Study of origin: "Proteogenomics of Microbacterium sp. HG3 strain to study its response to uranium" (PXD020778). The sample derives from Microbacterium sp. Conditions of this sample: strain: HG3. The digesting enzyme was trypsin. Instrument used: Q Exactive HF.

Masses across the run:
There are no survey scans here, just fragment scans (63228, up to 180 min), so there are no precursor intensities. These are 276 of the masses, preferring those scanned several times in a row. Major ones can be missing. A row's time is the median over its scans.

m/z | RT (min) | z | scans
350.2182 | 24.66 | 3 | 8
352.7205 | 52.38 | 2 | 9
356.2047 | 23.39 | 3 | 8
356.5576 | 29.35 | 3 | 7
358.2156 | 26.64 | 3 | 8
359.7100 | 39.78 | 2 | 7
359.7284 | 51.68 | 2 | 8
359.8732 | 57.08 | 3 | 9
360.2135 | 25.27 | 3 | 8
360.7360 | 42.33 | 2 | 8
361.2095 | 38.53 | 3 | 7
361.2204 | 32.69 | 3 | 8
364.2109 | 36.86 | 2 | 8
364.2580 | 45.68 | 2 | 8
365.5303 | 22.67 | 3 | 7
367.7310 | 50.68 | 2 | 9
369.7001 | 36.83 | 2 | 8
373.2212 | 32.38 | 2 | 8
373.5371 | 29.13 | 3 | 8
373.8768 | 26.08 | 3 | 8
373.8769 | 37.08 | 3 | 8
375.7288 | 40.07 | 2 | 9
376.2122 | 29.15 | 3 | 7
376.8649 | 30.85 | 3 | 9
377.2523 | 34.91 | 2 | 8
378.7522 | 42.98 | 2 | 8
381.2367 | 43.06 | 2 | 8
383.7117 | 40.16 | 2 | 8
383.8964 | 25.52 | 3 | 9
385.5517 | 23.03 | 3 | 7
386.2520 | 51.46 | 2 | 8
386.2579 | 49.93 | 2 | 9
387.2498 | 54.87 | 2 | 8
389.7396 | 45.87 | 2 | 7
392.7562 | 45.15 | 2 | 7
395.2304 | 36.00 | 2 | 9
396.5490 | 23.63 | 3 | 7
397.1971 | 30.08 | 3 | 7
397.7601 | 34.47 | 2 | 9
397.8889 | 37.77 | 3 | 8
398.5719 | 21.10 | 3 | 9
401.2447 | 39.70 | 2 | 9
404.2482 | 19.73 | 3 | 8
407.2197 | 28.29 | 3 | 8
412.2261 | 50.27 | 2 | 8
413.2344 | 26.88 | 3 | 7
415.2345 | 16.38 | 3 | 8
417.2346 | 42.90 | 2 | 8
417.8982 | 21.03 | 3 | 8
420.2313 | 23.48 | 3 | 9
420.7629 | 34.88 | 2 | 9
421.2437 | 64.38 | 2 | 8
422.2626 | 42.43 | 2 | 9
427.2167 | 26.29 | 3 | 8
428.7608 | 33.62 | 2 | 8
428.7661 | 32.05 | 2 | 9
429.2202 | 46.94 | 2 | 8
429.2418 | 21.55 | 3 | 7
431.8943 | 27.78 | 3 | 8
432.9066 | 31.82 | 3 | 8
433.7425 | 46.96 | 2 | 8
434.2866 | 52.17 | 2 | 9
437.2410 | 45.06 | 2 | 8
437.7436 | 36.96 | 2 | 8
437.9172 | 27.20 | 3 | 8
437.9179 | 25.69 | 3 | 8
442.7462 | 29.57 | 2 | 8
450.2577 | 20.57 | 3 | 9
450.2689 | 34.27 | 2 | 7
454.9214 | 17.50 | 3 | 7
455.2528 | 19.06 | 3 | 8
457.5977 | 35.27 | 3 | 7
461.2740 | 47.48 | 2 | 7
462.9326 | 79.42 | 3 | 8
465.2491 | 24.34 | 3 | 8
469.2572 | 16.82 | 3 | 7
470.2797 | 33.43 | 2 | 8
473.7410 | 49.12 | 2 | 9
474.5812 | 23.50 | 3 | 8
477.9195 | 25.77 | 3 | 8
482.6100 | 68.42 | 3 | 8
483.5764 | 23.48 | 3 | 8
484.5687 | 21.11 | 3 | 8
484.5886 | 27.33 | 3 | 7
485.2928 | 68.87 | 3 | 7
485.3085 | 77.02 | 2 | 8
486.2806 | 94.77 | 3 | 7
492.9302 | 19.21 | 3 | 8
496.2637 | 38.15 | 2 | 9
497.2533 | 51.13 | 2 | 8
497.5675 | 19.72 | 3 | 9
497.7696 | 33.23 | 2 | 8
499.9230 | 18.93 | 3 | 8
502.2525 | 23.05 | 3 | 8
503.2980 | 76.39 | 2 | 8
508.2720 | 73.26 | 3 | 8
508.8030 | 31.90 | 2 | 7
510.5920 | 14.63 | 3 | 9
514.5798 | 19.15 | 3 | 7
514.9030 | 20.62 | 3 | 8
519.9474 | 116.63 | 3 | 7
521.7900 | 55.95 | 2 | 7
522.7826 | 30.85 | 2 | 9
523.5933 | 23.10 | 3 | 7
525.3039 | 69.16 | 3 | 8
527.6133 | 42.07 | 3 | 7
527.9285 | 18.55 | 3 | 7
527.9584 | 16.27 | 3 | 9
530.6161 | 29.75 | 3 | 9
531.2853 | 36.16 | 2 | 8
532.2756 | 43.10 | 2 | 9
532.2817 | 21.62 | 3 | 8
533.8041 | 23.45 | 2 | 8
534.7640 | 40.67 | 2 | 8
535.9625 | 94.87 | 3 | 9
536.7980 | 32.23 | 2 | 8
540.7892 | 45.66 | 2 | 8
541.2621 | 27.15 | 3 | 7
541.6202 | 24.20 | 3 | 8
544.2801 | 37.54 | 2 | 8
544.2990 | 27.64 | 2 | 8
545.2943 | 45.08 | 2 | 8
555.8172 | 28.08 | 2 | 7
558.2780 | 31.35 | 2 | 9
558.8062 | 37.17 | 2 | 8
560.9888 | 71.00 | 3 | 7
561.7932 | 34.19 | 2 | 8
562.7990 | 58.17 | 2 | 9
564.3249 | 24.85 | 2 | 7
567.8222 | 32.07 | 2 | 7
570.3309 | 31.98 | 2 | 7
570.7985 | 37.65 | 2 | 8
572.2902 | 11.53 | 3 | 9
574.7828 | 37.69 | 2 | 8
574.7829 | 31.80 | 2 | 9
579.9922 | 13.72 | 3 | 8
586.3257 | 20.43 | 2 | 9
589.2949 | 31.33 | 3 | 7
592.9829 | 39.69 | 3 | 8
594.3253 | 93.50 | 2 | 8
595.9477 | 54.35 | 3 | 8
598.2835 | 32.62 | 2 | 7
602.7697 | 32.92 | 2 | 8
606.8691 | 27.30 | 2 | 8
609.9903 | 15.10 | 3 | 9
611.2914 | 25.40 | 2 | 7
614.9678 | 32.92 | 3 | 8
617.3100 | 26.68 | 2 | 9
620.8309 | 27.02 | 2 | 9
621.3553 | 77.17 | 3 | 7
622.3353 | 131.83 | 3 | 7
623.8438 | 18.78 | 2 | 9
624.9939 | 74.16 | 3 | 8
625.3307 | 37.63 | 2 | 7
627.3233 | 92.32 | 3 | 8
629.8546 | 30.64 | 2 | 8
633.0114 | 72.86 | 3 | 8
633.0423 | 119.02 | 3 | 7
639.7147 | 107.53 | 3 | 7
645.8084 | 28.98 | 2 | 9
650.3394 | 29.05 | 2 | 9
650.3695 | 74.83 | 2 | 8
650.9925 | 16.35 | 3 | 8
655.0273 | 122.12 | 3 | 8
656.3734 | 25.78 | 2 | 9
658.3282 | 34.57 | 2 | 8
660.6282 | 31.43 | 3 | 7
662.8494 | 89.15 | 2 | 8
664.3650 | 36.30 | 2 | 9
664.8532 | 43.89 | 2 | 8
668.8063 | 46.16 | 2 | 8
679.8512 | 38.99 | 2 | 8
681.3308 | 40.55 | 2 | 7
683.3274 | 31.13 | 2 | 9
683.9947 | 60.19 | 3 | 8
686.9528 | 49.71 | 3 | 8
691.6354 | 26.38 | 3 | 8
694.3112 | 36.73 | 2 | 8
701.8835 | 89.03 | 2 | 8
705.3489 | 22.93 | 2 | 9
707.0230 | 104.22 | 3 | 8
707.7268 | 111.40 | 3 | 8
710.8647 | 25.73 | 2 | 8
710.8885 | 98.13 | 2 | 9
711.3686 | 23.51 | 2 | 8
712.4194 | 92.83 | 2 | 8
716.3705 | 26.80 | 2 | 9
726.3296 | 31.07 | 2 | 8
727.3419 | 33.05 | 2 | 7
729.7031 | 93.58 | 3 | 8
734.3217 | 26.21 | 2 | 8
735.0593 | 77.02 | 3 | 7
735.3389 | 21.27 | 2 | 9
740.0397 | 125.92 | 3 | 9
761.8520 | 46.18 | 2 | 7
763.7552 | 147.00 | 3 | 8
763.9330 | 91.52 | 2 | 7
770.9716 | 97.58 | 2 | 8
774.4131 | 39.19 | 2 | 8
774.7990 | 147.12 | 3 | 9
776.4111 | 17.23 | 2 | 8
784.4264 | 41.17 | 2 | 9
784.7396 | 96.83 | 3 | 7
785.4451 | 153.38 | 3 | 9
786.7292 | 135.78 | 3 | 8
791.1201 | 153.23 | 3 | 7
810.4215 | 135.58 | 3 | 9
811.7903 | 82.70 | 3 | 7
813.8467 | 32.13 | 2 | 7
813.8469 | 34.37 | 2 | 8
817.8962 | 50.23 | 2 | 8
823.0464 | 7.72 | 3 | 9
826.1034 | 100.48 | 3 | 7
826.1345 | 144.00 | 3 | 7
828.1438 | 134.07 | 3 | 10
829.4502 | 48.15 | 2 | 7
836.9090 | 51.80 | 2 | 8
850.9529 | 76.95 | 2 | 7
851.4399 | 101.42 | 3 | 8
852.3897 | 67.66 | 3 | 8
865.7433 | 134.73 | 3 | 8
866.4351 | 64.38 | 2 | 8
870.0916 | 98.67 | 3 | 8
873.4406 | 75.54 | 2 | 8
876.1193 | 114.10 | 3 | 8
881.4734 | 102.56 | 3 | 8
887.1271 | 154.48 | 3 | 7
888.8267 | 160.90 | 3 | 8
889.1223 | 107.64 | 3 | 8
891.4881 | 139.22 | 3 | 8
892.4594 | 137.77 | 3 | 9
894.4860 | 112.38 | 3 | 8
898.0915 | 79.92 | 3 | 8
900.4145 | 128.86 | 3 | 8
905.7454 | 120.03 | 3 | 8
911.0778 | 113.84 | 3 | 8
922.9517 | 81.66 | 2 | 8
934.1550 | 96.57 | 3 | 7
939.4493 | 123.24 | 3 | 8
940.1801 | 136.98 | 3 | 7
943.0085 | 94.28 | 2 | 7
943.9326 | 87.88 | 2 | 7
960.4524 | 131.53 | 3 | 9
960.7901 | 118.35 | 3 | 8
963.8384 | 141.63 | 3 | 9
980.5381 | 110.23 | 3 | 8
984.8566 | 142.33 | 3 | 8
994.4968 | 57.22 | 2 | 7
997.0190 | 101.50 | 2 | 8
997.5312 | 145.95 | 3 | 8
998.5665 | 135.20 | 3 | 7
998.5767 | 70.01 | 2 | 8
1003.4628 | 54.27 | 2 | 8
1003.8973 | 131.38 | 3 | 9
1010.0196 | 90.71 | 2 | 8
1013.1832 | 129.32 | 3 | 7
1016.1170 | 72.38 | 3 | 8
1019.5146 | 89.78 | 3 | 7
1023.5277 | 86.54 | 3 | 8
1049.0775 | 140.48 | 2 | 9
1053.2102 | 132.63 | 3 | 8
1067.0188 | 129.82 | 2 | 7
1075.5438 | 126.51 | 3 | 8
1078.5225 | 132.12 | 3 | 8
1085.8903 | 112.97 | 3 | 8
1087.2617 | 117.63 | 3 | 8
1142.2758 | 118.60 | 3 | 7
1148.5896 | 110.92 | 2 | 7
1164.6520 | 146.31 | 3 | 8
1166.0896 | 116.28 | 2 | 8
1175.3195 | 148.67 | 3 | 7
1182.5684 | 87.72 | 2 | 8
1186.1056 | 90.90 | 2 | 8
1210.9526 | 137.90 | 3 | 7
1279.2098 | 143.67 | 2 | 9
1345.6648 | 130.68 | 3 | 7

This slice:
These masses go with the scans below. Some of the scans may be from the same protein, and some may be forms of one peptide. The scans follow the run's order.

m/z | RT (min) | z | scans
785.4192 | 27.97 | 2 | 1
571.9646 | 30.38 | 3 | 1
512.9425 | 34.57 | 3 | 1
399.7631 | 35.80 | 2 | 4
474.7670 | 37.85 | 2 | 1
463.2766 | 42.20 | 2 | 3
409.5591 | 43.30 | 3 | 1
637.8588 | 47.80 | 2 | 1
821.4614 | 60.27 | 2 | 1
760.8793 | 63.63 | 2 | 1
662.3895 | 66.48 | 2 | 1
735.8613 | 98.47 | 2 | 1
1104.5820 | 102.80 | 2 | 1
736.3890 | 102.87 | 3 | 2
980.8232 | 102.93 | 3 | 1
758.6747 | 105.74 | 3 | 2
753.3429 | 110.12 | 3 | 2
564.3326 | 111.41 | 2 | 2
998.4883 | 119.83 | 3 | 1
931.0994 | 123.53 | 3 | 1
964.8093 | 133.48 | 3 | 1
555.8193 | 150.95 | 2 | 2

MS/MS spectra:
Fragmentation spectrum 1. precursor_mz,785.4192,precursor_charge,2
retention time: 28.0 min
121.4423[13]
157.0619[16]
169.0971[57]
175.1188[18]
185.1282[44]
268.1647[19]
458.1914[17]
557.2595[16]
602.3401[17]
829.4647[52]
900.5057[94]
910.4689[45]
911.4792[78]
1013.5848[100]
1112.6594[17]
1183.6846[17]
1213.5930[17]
First choice: SSDPAVLAQVANNKR (98%)
Source protein: DEAD/DEAH box helicase (NMQ05_13525, A0ACD4B3P9, Microbacterium maritypicum)
Explained peaks: 175.1188 -> y1, 602.3401 -> y5, 829.4647 -> y7, 900.5057 -> y8, 1013.5848 -> y9, 1112.6594 -> y10, 1183.6846 -> y11, 458.1914 -> b5, 557.2595 -> b6, 157.0619 -> b2-H2O, 169.0971 -> PA internal, 185.1282 -> LA internal, 268.1647 -> PAV internal

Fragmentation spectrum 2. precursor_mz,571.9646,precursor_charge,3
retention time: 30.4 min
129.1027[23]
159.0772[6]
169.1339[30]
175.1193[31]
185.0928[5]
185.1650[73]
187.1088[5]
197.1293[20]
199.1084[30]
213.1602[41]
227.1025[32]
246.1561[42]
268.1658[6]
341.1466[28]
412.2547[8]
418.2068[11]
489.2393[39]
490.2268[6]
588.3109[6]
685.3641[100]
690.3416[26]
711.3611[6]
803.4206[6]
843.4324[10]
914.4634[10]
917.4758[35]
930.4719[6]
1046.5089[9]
First choice: VLAGATDTAASAPVAGGER (99%)
Explained peaks: 175.1193 -> y1, 418.2068 -> y4, 489.2393 -> y5, 588.3109 -> y6, 685.3641 -> y7, 843.4324 -> y9, 914.4634 -> y10, 213.1602 -> b2, 412.2547 -> b5, 185.1650 -> a2, 159.0772 -> AS internal, 169.1339 -> PV-CO internal, 197.1293 -> PV internal, 268.1658 -> APV internal

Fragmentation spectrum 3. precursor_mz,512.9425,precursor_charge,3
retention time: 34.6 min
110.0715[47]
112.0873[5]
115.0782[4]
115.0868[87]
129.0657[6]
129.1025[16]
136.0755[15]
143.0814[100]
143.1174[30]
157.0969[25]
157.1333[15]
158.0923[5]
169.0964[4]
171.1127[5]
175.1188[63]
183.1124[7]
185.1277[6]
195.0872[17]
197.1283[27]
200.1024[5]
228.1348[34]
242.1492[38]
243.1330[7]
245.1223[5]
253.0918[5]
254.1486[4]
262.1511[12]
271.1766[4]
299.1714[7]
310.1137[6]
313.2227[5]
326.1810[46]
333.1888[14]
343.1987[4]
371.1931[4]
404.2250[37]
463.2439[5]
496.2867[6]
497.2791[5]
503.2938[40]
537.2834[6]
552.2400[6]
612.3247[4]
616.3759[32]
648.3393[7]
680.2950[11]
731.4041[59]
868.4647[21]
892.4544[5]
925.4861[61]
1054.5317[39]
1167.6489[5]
First choice: AAVGALEGHDIVAASR (99%)
Explained peaks: 175.1188 -> y1, 262.1511 -> y2, 333.1888 -> y3, 404.2250 -> y4, 503.2938 -> y5, 616.3759 -> y6, 731.4041 -> y7, 868.4647 -> y8, 925.4861 -> y9, 463.2439 -> y9^2+, 1054.5317 -> y10, 648.3393 -> y13^2+, 143.0814 -> b2, 242.1492 -> b3, 299.1714 -> b4, 158.0923 -> y1-NH3, 245.1223 -> y2-NH3, 115.0868 -> a2, 271.1766 -> a4, 129.0657 -> GA internal, 129.1025 -> VG-CO internal, 143.1174 -> AV-CO internal, 157.0969 -> VG internal, 157.1333 -> AL-CO internal, 171.1127 -> AV internal, 185.1277 -> AL internal, 195.0872 -> GH internal, 228.1348 -> AVG internal, 243.1330 -> LE internal, 253.0918 -> HD internal, 310.1137 -> GHD internal, 371.1931 -> GALE internal, 110.0715 -> Imm-H, 112.0873 -> Imm-R-NH3

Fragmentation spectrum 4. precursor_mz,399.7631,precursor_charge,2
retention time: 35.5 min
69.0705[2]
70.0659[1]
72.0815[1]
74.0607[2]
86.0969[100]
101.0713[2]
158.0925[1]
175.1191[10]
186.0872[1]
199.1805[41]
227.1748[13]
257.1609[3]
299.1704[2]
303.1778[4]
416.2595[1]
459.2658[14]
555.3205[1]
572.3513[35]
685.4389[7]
First choice: ILLGQVR (85%)
Source protein: ATP-binding cassette domain-containing protein (PWF71_15430, A0AAJ6AMQ3, Microbacterium maritypicum)
Explained peaks: 175.1191 -> y1, 459.2658 -> y4, 572.3513 -> y5, 685.4389 -> y6, 227.1748 -> b2, 158.0925 -> y1-NH3, 257.1609 -> y2-NH3, 555.3205 -> y5-NH3, 199.1805 -> a2, 186.0872 -> GQ internal, 299.1704 -> LGQ internal, 72.0815 -> Imm-V, 86.0969 -> Imm-L/I, 101.0713 -> Imm-Q

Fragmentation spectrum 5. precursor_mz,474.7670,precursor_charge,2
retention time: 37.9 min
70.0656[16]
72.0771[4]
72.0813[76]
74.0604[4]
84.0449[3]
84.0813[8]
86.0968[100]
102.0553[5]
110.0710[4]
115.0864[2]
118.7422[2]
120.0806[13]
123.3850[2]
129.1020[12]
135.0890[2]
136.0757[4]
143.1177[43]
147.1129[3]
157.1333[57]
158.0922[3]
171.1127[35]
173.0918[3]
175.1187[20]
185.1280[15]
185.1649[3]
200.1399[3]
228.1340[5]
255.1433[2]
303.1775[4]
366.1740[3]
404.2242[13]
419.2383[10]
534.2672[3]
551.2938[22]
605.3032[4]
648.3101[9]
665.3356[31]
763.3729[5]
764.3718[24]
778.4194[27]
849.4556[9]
First choice: VALNFTQR (99%)
Source protein: Carboxylating nicotinate-nucleotide diphosphorylase (nadC, A0ACD4B2M2, Microbacterium maritypicum)
Explained peaks: 175.1187 -> y1, 303.1775 -> y2, 404.2242 -> y3, 551.2938 -> y4, 665.3356 -> y5, 778.4194 -> y6, 849.4556 -> y7, 171.1127 -> b2, 158.0922 -> y1-NH3, 534.2672 -> y4-NH3, 648.3101 -> y5-NH3, 143.1177 -> a2, 157.1333 -> AL-CO internal, 185.1280 -> AL internal, 200.1399 -> LN-CO internal, 228.1340 -> LN internal, 72.0813 -> Imm-V, 74.0604 -> Imm-T, 84.0449 -> Imm-Q-NH3, 86.0968 -> Imm-L/I, 120.0806 -> Imm-F

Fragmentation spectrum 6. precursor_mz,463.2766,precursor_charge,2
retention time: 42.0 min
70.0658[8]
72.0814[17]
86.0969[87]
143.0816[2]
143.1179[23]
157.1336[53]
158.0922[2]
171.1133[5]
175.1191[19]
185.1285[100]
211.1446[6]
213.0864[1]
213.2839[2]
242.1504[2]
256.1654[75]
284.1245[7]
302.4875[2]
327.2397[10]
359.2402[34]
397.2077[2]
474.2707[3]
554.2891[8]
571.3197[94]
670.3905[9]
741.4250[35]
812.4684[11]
First choice: LAAVPDALR (99%)
Explained peaks: 175.1191 -> y1, 359.2402 -> y3, 474.2707 -> y4, 571.3197 -> y5, 670.3905 -> y6, 741.4250 -> y7, 812.4684 -> y8, 185.1285 -> b2, 256.1654 -> b3, 158.0922 -> y1-NH3, 554.2891 -> y5-NH3, 157.1336 -> a2, 143.0816 -> AA internal, 143.1179 -> AV-CO internal, 171.1133 -> AV internal, 213.0864 -> PD internal, 242.1504 -> AAV internal, 284.1245 -> PDA internal, 397.2077 -> PDAL internal, 70.0658 -> Imm-P, 72.0814 -> Imm-V, 86.0969 -> Imm-L/I

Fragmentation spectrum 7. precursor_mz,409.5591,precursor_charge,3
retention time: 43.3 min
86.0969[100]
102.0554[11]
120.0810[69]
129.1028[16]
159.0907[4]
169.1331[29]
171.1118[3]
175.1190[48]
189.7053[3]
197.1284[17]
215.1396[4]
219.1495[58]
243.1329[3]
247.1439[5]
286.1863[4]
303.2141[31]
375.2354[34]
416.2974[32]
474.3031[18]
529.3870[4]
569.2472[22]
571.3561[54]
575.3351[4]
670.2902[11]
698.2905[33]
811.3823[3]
First choice: (-17.03)-QWRDELLKR (99%)
Source protein: DEAD/DEAH box helicase (NMQ05_13525, A0ACD4B3P9, Microbacterium maritypicum)
Explained peaks: 175.1190 -> y1, 303.2141 -> y2, 416.2974 -> y3, 529.3870 -> y4, 569.2472 -> b4, 698.2905 -> b5, 286.1863 -> y2-NH3, 670.2902 -> a5, 215.1396 -> EL-CO internal, 243.1329 -> EL internal, 86.0969 -> Imm-L/I, 102.0554 -> Imm-E, 159.0907 -> Imm-W

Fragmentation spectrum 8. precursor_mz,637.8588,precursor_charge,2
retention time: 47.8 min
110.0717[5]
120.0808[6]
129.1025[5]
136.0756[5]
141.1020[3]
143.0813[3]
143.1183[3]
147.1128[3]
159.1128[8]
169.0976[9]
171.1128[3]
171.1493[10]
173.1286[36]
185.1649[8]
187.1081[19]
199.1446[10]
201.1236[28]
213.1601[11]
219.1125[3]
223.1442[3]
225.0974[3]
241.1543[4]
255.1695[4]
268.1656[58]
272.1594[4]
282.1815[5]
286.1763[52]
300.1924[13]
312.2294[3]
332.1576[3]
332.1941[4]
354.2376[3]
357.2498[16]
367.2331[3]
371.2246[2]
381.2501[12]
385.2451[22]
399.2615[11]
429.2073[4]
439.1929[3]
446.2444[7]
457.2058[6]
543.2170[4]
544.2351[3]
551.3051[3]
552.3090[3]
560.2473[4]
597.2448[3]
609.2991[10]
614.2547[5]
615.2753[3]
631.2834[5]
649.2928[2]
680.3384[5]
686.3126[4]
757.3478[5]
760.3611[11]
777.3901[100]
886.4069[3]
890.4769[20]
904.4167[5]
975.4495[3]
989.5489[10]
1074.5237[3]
First choice: VSVVIPAYNNAK (99%)
Explained peaks: 147.1128 -> y1, 332.1941 -> y3, 609.2991 -> y5, 680.3384 -> y6, 777.3901 -> y7, 890.4769 -> y8, 989.5489 -> y9, 187.1081 -> b2, 286.1763 -> b3, 385.2451 -> b4, 129.1025 -> y1-H2O, 201.1236 -> y2-NH3, 429.2073 -> y4-NH3, 332.1576 -> y6-NH3^2+, 760.3611 -> y7-NH3, 169.0976 -> b2-H2O, 268.1656 -> b3-H2O, 367.2331 -> b4-H2O, 159.1128 -> a2, 357.2498 -> a4, 171.1493 -> VV-CO internal, 185.1649 -> VI-CO internal, 199.1446 -> VV internal, 213.1601 -> VI internal, 282.1815 -> IPA internal, 312.2294 -> VVI internal, 381.2501 -> VIPA internal, 399.2615 -> SVVI internal, 560.2473 -> PAYNN internal, 631.2834 -> PAYNNA internal, 136.0756 -> Imm-Y
Likely also present: SIVAFAAASHTEA, charge 2, m/z 637.82; its peaks: 300.1924 -> b3, 457.2058 -> y4, 544.2351 -> y5, 615.2753 -> y6, 686.3126 -> y7, 757.3478 -> y8, 904.4167 -> y9, 975.4495 -> y10, 1074.5237 -> y11

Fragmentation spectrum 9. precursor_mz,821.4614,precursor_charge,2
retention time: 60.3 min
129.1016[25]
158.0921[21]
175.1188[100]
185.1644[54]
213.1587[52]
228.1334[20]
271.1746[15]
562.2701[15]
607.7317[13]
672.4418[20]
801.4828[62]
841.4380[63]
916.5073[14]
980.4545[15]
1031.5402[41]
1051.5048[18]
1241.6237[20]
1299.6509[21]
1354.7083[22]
First choice: LVIERDDEGTLILR (99%)
Source protein: DEAD/DEAH box helicase (NMQ05_13525, A0ACD4B3P9, Microbacterium maritypicum)
Explained peaks: 175.1188 -> y1, 672.4418 -> y6, 801.4828 -> y7, 916.5073 -> y8, 1031.5402 -> y9, 213.1587 -> b2, 841.4380 -> b7, 1241.6237 -> b11, 1354.7083 -> b12, 158.0921 -> y1-NH3, 271.1746 -> y2-NH3, 1299.6509 -> y11-NH3, 185.1644 -> a2

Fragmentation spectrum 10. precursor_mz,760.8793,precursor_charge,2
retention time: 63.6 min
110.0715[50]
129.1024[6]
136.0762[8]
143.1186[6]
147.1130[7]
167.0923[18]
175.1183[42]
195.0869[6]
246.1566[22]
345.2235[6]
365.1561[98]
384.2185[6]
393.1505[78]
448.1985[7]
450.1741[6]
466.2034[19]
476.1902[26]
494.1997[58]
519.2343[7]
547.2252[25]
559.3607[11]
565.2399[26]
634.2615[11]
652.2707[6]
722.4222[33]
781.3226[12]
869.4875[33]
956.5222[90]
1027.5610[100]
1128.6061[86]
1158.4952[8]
First choice: (-17.03)-QSGHTASFYTLVAR (99%)
Source protein: DEAD/DEAH box helicase (NMQ05_13525, A0ACD4B3P9, Microbacterium maritypicum)
Explained peaks: 175.1183 -> y1, 246.1566 -> y2, 345.2235 -> y3, 559.3607 -> y5, 722.4222 -> y6, 869.4875 -> y7, 956.5222 -> y8, 1027.5610 -> y9, 1128.6061 -> y10, 393.1505 -> b4, 494.1997 -> b5, 565.2399 -> b6, 652.2707 -> b7, 476.1902 -> b5-H2O, 547.2252 -> b6-H2O, 634.2615 -> b7-H2O, 781.3226 -> b8-H2O, 365.1561 -> a4, 466.2034 -> a5, 167.0923 -> GH-CO internal, 195.0869 -> GH internal, 110.0715 -> Imm-H, 136.0762 -> Imm-Y

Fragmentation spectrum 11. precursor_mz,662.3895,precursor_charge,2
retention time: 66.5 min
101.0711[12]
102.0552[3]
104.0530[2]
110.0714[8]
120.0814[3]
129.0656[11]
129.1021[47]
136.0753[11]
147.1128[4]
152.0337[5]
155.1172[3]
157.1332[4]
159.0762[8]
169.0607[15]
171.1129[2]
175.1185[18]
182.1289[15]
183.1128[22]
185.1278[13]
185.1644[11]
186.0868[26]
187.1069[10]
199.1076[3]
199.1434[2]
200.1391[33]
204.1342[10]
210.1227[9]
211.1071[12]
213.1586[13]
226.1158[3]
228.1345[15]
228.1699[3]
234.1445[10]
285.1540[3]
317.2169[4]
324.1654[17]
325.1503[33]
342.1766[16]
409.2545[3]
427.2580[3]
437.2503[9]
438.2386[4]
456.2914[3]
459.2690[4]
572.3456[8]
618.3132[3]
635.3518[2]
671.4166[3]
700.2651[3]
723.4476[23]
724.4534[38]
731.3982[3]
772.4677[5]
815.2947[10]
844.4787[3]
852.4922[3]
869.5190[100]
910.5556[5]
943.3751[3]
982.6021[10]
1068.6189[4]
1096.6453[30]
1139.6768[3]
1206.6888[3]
First choice: QVNLPTVLVNAR (99%)
Explained peaks: 175.1185 -> y1, 459.2690 -> y4, 572.3456 -> y5, 671.4166 -> y6, 772.4677 -> y7, 869.5190 -> y8, 982.6021 -> y9, 1096.6453 -> y10, 228.1345 -> b2, 342.1766 -> b3, 852.4922 -> y8-NH3, 210.1227 -> b2-H2O, 211.1071 -> b2-NH3, 324.1654 -> b3-H2O, 325.1503 -> b3-NH3, 437.2503 -> b4-H2O, 438.2386 -> b4-NH3, 635.3518 -> b6-H2O, 101.0711 -> a1, 200.1391 -> a2, 171.1129 -> PT-CO internal, 185.1644 -> VL-CO internal, 186.0868 -> NA internal, 199.1076 -> PT internal, 213.1586 -> VL internal, 285.1540 -> VNA internal

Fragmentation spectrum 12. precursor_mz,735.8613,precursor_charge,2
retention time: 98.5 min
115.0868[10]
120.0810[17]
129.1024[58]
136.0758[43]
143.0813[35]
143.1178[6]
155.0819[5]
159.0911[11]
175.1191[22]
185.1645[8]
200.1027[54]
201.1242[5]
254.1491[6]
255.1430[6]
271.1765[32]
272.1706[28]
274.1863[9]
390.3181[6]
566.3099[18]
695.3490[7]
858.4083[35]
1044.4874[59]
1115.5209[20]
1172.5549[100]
First choice: AAGVGAWYEFFPR (99%)
Source protein: Alpha-1,4-glucan:maltose-1-phosphate maltosyltransferase (glgE, A0A4Y4B2D8, Microbacterium maritypicum)
Explained peaks: 175.1191 -> y1, 272.1706 -> y2, 566.3099 -> y4, 695.3490 -> y5, 858.4083 -> y6, 1044.4874 -> y7, 1115.5209 -> y8, 1172.5549 -> y9, 143.0813 -> b2, 200.1027 -> b3, 255.1430 -> y2-NH3, 115.0868 -> a2, 120.0810 -> Imm-F, 136.0758 -> Imm-Y, 159.0911 -> Imm-W

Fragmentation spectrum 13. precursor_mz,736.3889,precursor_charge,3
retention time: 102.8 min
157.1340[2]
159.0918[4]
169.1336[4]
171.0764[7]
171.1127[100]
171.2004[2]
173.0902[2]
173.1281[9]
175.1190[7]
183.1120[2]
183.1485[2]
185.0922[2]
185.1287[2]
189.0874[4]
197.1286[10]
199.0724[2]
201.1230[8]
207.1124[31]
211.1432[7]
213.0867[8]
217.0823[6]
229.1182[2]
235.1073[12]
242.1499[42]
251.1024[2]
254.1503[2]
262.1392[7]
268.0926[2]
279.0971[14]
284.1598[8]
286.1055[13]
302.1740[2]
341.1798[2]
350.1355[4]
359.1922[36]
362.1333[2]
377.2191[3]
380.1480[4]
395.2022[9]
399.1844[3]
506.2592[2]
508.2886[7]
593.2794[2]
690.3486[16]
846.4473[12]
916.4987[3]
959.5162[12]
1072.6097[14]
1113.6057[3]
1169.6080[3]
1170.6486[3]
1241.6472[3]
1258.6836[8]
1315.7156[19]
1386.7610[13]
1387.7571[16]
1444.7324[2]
First choice: GLAYDTSLAGWLLRPSFPDK (99%)
Explained peaks: 262.1392 -> y2, 359.1922 -> y3, 506.2592 -> y4, 690.3486 -> y6, 846.4473 -> y7, 1072.6097 -> y9, 1258.6836 -> y10, 1315.7156 -> y11, 1386.7610 -> y12, 171.1127 -> b2, 242.1499 -> b3, 341.1798 -> y3-H2O, 157.1340 -> LA-CO internal, 171.0764 -> TS-H2O internal, 173.1281 -> SL-CO internal, 183.1120 -> SL-H2O internal, 185.0922 -> PS internal, 185.1287 -> LA internal, 189.0874 -> TS internal, 199.0724 -> DT-H2O internal, 201.1230 -> SL internal, 207.1124 -> AY-CO internal, 213.0867 -> PD internal, 217.0823 -> DT internal, 235.1073 -> AY internal, 251.1024 -> YD-CO internal, 279.0971 -> YD internal, 350.1355 -> AYD internal, 362.1333 -> YDT-H2O internal, 380.1480 -> YDT internal, 159.0918 -> Imm-W, 1387.7571 -> y12 13C

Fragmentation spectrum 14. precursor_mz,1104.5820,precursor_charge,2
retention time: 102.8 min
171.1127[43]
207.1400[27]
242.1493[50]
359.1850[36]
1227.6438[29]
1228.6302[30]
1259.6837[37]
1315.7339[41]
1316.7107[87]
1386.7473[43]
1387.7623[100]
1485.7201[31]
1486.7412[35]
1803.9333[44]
First choice: GLAYDTSLAGWLLRPSFPDK isolated at M+1 (60%)
Explained peaks: 1315.7339 -> y11, 1386.7473 -> y12, 171.1127 -> b2, 242.1493 -> b3, 1387.7623 -> y12 13C

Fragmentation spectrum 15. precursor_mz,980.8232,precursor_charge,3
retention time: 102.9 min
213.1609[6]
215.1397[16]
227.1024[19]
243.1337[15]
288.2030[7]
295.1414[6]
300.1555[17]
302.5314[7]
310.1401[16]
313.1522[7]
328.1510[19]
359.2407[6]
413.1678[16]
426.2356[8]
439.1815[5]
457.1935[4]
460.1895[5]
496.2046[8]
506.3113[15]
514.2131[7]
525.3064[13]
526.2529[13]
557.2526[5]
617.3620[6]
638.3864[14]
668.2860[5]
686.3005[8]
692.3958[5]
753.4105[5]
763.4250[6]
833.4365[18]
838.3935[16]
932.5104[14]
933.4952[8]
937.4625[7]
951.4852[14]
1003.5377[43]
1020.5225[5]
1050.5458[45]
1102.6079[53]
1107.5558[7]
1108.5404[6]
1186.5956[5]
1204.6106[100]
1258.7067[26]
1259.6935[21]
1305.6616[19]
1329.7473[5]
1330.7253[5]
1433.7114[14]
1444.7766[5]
First choice: unidentified

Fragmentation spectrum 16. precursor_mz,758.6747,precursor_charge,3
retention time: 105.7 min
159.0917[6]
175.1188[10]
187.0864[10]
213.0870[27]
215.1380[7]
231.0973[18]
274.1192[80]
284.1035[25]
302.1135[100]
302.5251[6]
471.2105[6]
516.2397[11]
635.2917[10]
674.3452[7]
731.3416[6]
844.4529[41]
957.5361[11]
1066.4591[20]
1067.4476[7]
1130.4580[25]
First choice: DWLTELDSAIGDADHGANM(+15.99)AR (90%)
Source protein: Dihydroxyacetone kinase subunit L (dhaL, A0AAD3X1Z9, Microbacterium maritypicum)
Explained peaks: 175.1188 -> y1, 635.2917 -> y6, 1130.4580 -> y11, 302.1135 -> b2, 516.2397 -> b4, 1066.4591 -> y11-CH4SO, 284.1035 -> b2-H2O, 274.1192 -> a2, 213.0870 -> TE-H2O internal, 215.1380 -> LT internal, 231.0973 -> TE internal, 159.0917 -> Imm-W
Likely also present: FHWIM(+15.99)FQPDVIGLAEGIER, charge 3, m/z 758.72; its peaks: 471.2105 -> b3, 674.3452 -> y6, 844.4529 -> y8, 957.5361 -> y9

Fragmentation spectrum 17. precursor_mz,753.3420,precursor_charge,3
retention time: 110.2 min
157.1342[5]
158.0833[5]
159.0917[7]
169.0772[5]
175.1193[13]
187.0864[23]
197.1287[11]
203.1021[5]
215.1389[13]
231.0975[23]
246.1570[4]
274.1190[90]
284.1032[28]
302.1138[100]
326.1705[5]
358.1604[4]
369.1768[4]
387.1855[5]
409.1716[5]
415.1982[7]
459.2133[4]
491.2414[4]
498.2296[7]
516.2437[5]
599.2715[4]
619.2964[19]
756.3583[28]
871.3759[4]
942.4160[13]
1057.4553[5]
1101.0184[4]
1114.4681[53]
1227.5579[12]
Against scan 16, the neutral mass is about 16.00 Da lighter. Recurring here: that scan's b2, b4 and y1. Shifted by that mass: scan 16's y6 to 619.2964, y11 to 1114.4681.
First choice: DWLTELDSAIGDADHGANMAR (99%)
Source protein: Dihydroxyacetone kinase subunit L (dhaL, A0AAD3X1Z9, Microbacterium maritypicum)
Explained peaks: 175.1193 -> y1, 246.1570 -> y2, 491.2414 -> y4, 619.2964 -> y6, 756.3583 -> y7, 871.3759 -> y8, 942.4160 -> y9, 1057.4553 -> y10, 1114.4681 -> y11, 1227.5579 -> y12, 302.1138 -> b2, 415.1982 -> b3, 516.2437 -> b4, 284.1032 -> b2-H2O, 498.2296 -> b4-H2O, 274.1190 -> a2, 197.1287 -> LT-H2O internal, 203.1021 -> TE-CO internal, 215.1389 -> LT internal, 231.0975 -> TE internal, 358.1604 -> ELD internal, 387.1855 -> LDSA internal, 159.0917 -> Imm-W

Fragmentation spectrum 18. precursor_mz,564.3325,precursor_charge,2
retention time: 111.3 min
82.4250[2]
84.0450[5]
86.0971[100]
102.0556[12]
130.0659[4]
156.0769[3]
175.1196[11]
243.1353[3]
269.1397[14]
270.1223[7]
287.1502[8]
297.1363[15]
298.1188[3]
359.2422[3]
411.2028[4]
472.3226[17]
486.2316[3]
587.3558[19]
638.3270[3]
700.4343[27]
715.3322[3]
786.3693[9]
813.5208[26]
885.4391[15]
First choice: QWLLDLLAR (99%)
Explained peaks: 175.1196 -> y1, 359.2422 -> y3, 472.3226 -> y4, 587.3558 -> y5, 700.4343 -> y6, 813.5208 -> y7, 297.1363 -> b2-H2O, 298.1188 -> b2-NH3, 411.2028 -> b3-NH3, 638.3270 -> b5-H2O, 287.1502 -> a2, 84.0450 -> Imm-Q-NH3, 86.0971 -> Imm-L/I

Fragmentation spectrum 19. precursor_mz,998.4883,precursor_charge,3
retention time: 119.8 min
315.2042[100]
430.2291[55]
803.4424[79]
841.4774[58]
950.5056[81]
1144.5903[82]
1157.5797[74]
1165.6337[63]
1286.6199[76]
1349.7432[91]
First choice: DRGATLSDLLDELGETYGHFASGQVSVR (60%)
Explained peaks: 803.4424 -> y8, 950.5056 -> y9, 1144.5903 -> y11, 1157.5797 -> b11, 1286.6199 -> b12

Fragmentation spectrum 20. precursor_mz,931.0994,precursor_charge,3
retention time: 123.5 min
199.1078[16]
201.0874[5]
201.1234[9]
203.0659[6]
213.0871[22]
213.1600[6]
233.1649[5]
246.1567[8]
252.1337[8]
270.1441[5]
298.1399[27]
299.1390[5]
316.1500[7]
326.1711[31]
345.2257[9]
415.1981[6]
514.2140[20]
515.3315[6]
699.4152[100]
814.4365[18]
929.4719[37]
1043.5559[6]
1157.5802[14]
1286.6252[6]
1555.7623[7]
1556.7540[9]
First choice: DSLWDYPDLMPTAEDIDDPSGLVAR (90%)
Explained peaks: 246.1567 -> y2, 345.2257 -> y3, 515.3315 -> y5, 699.4152 -> y7, 814.4365 -> y8, 929.4719 -> y9, 1157.5802 -> y11, 1286.6252 -> y12, 1555.7623 -> y15, 203.0659 -> b2, 316.1500 -> b3, 298.1399 -> b3-H2O, 199.1078 -> PT internal, 201.0874 -> AE internal, 201.1234 -> SL internal, 213.0871 -> PD internal, 213.1600 -> LV internal, 252.1337 -> PTA-H2O internal, 270.1441 -> PTA internal, 326.1711 -> PDL internal, 415.1981 -> LWD internal, 514.2140 -> PTAED internal, 1556.7540 -> y15 13C

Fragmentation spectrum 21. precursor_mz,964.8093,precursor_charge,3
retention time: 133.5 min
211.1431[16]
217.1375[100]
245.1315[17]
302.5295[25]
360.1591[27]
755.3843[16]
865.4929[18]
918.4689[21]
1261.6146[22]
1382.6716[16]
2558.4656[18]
First choice: MIDEPLPEALSAEINAVLDDAGVHTDR isolated at M+1 (60%)
Explained peaks: 755.3843 -> y7, 1382.6716 -> y13, 245.1315 -> b2, 360.1591 -> b3, 217.1375 -> a2, 211.1431 -> PL internal

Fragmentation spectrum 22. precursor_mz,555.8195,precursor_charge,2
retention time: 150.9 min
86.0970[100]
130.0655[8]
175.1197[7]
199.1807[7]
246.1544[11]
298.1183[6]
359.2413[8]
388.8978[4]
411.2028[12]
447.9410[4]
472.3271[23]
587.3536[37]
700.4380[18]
Compared with scan 18, the neutral mass is about 17.03 Da lighter. The peaks in common include scan 18's y1, y3, y4, y5 and y6.
First choice: (-17.03)-QWLLDLLAR (99%)
Explained peaks: 175.1197 -> y1, 246.1544 -> y2, 359.2413 -> y3, 472.3271 -> y4, 587.3536 -> y5, 700.4380 -> y6, 298.1183 -> b2, 411.2028 -> b3, 86.0970 -> Imm-L/I

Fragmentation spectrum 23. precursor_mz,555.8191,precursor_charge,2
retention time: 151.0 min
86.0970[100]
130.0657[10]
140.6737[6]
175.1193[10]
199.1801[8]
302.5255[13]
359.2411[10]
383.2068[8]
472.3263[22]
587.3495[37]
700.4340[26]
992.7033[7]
Same precursor as scan 22 and at about the same time. The peaks in common include that scan's y1, y3, y4, y5 and y6.
First choice: (-17.03)-QWLLDLLAR (99%)
Explained peaks: 175.1193 -> y1, 359.2411 -> y3, 472.3263 -> y4, 587.3495 -> y5, 700.4340 -> y6, 383.2068 -> a3, 86.0970 -> Imm-L/I

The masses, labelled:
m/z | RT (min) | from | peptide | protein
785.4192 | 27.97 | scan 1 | SSDPAVLAQVANNKR | DEAD/DEAH box helicase (A0ACD4B3P9)
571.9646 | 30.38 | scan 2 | VLAGATDTAASAPVAGGER | -
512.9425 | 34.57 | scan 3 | AAVGALEGHDIVAASR | -
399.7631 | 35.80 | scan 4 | ILLGQVR | ATP-binding cassette domain-containing protein (A0AAJ6AMQ3)
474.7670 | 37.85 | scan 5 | VALNFTQR | nadC
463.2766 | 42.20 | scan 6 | LAAVPDALR | -
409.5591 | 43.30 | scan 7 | (-17.03)-QWRDELLKR | DEAD/DEAH box helicase (A0ACD4B3P9)
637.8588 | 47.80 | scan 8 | VSVVIPAYNNAK | -
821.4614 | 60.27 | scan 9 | LVIERDDEGTLILR | DEAD/DEAH box helicase (A0ACD4B3P9)
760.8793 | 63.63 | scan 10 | (-17.03)-QSGHTASFYTLVAR | DEAD/DEAH box helicase (A0ACD4B3P9)
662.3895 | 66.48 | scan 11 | QVNLPTVLVNAR | -
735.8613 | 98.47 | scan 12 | AAGVGAWYEFFPR | glgE
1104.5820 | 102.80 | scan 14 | GLAYDTSLAGWLLRPSFPDK isolated at M+1 (uncertain) | -
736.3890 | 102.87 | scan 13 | GLAYDTSLAGWLLRPSFPDK | -
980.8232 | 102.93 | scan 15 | not assigned | -
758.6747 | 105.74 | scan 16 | DWLTELDSAIGDADHGANM(+15.99)AR | dhaL
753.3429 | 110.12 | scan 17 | DWLTELDSAIGDADHGANMAR | dhaL
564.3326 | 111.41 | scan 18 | QWLLDLLAR | -
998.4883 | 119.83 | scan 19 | DRGATLSDLLDELGETYGHFASGQVSVR (uncertain) | -
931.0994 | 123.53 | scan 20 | DSLWDYPDLMPTAEDIDDPSGLVAR | -
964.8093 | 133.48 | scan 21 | MIDEPLPEALSAEINAVLDDAGVHTDR isolated at M+1 (uncertain) | -
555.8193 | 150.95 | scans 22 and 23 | (-17.03)-QWLLDLLAR | -

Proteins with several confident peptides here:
- Scans 1, 7, 9 and 10: 4 peptides of DEAD/DEAH box helicase (NMQ05_13525, A0ACD4B3P9, Microbacterium maritypicum). These scans cover residues 96-124, 236-244 and 501-514 of its 546 residues.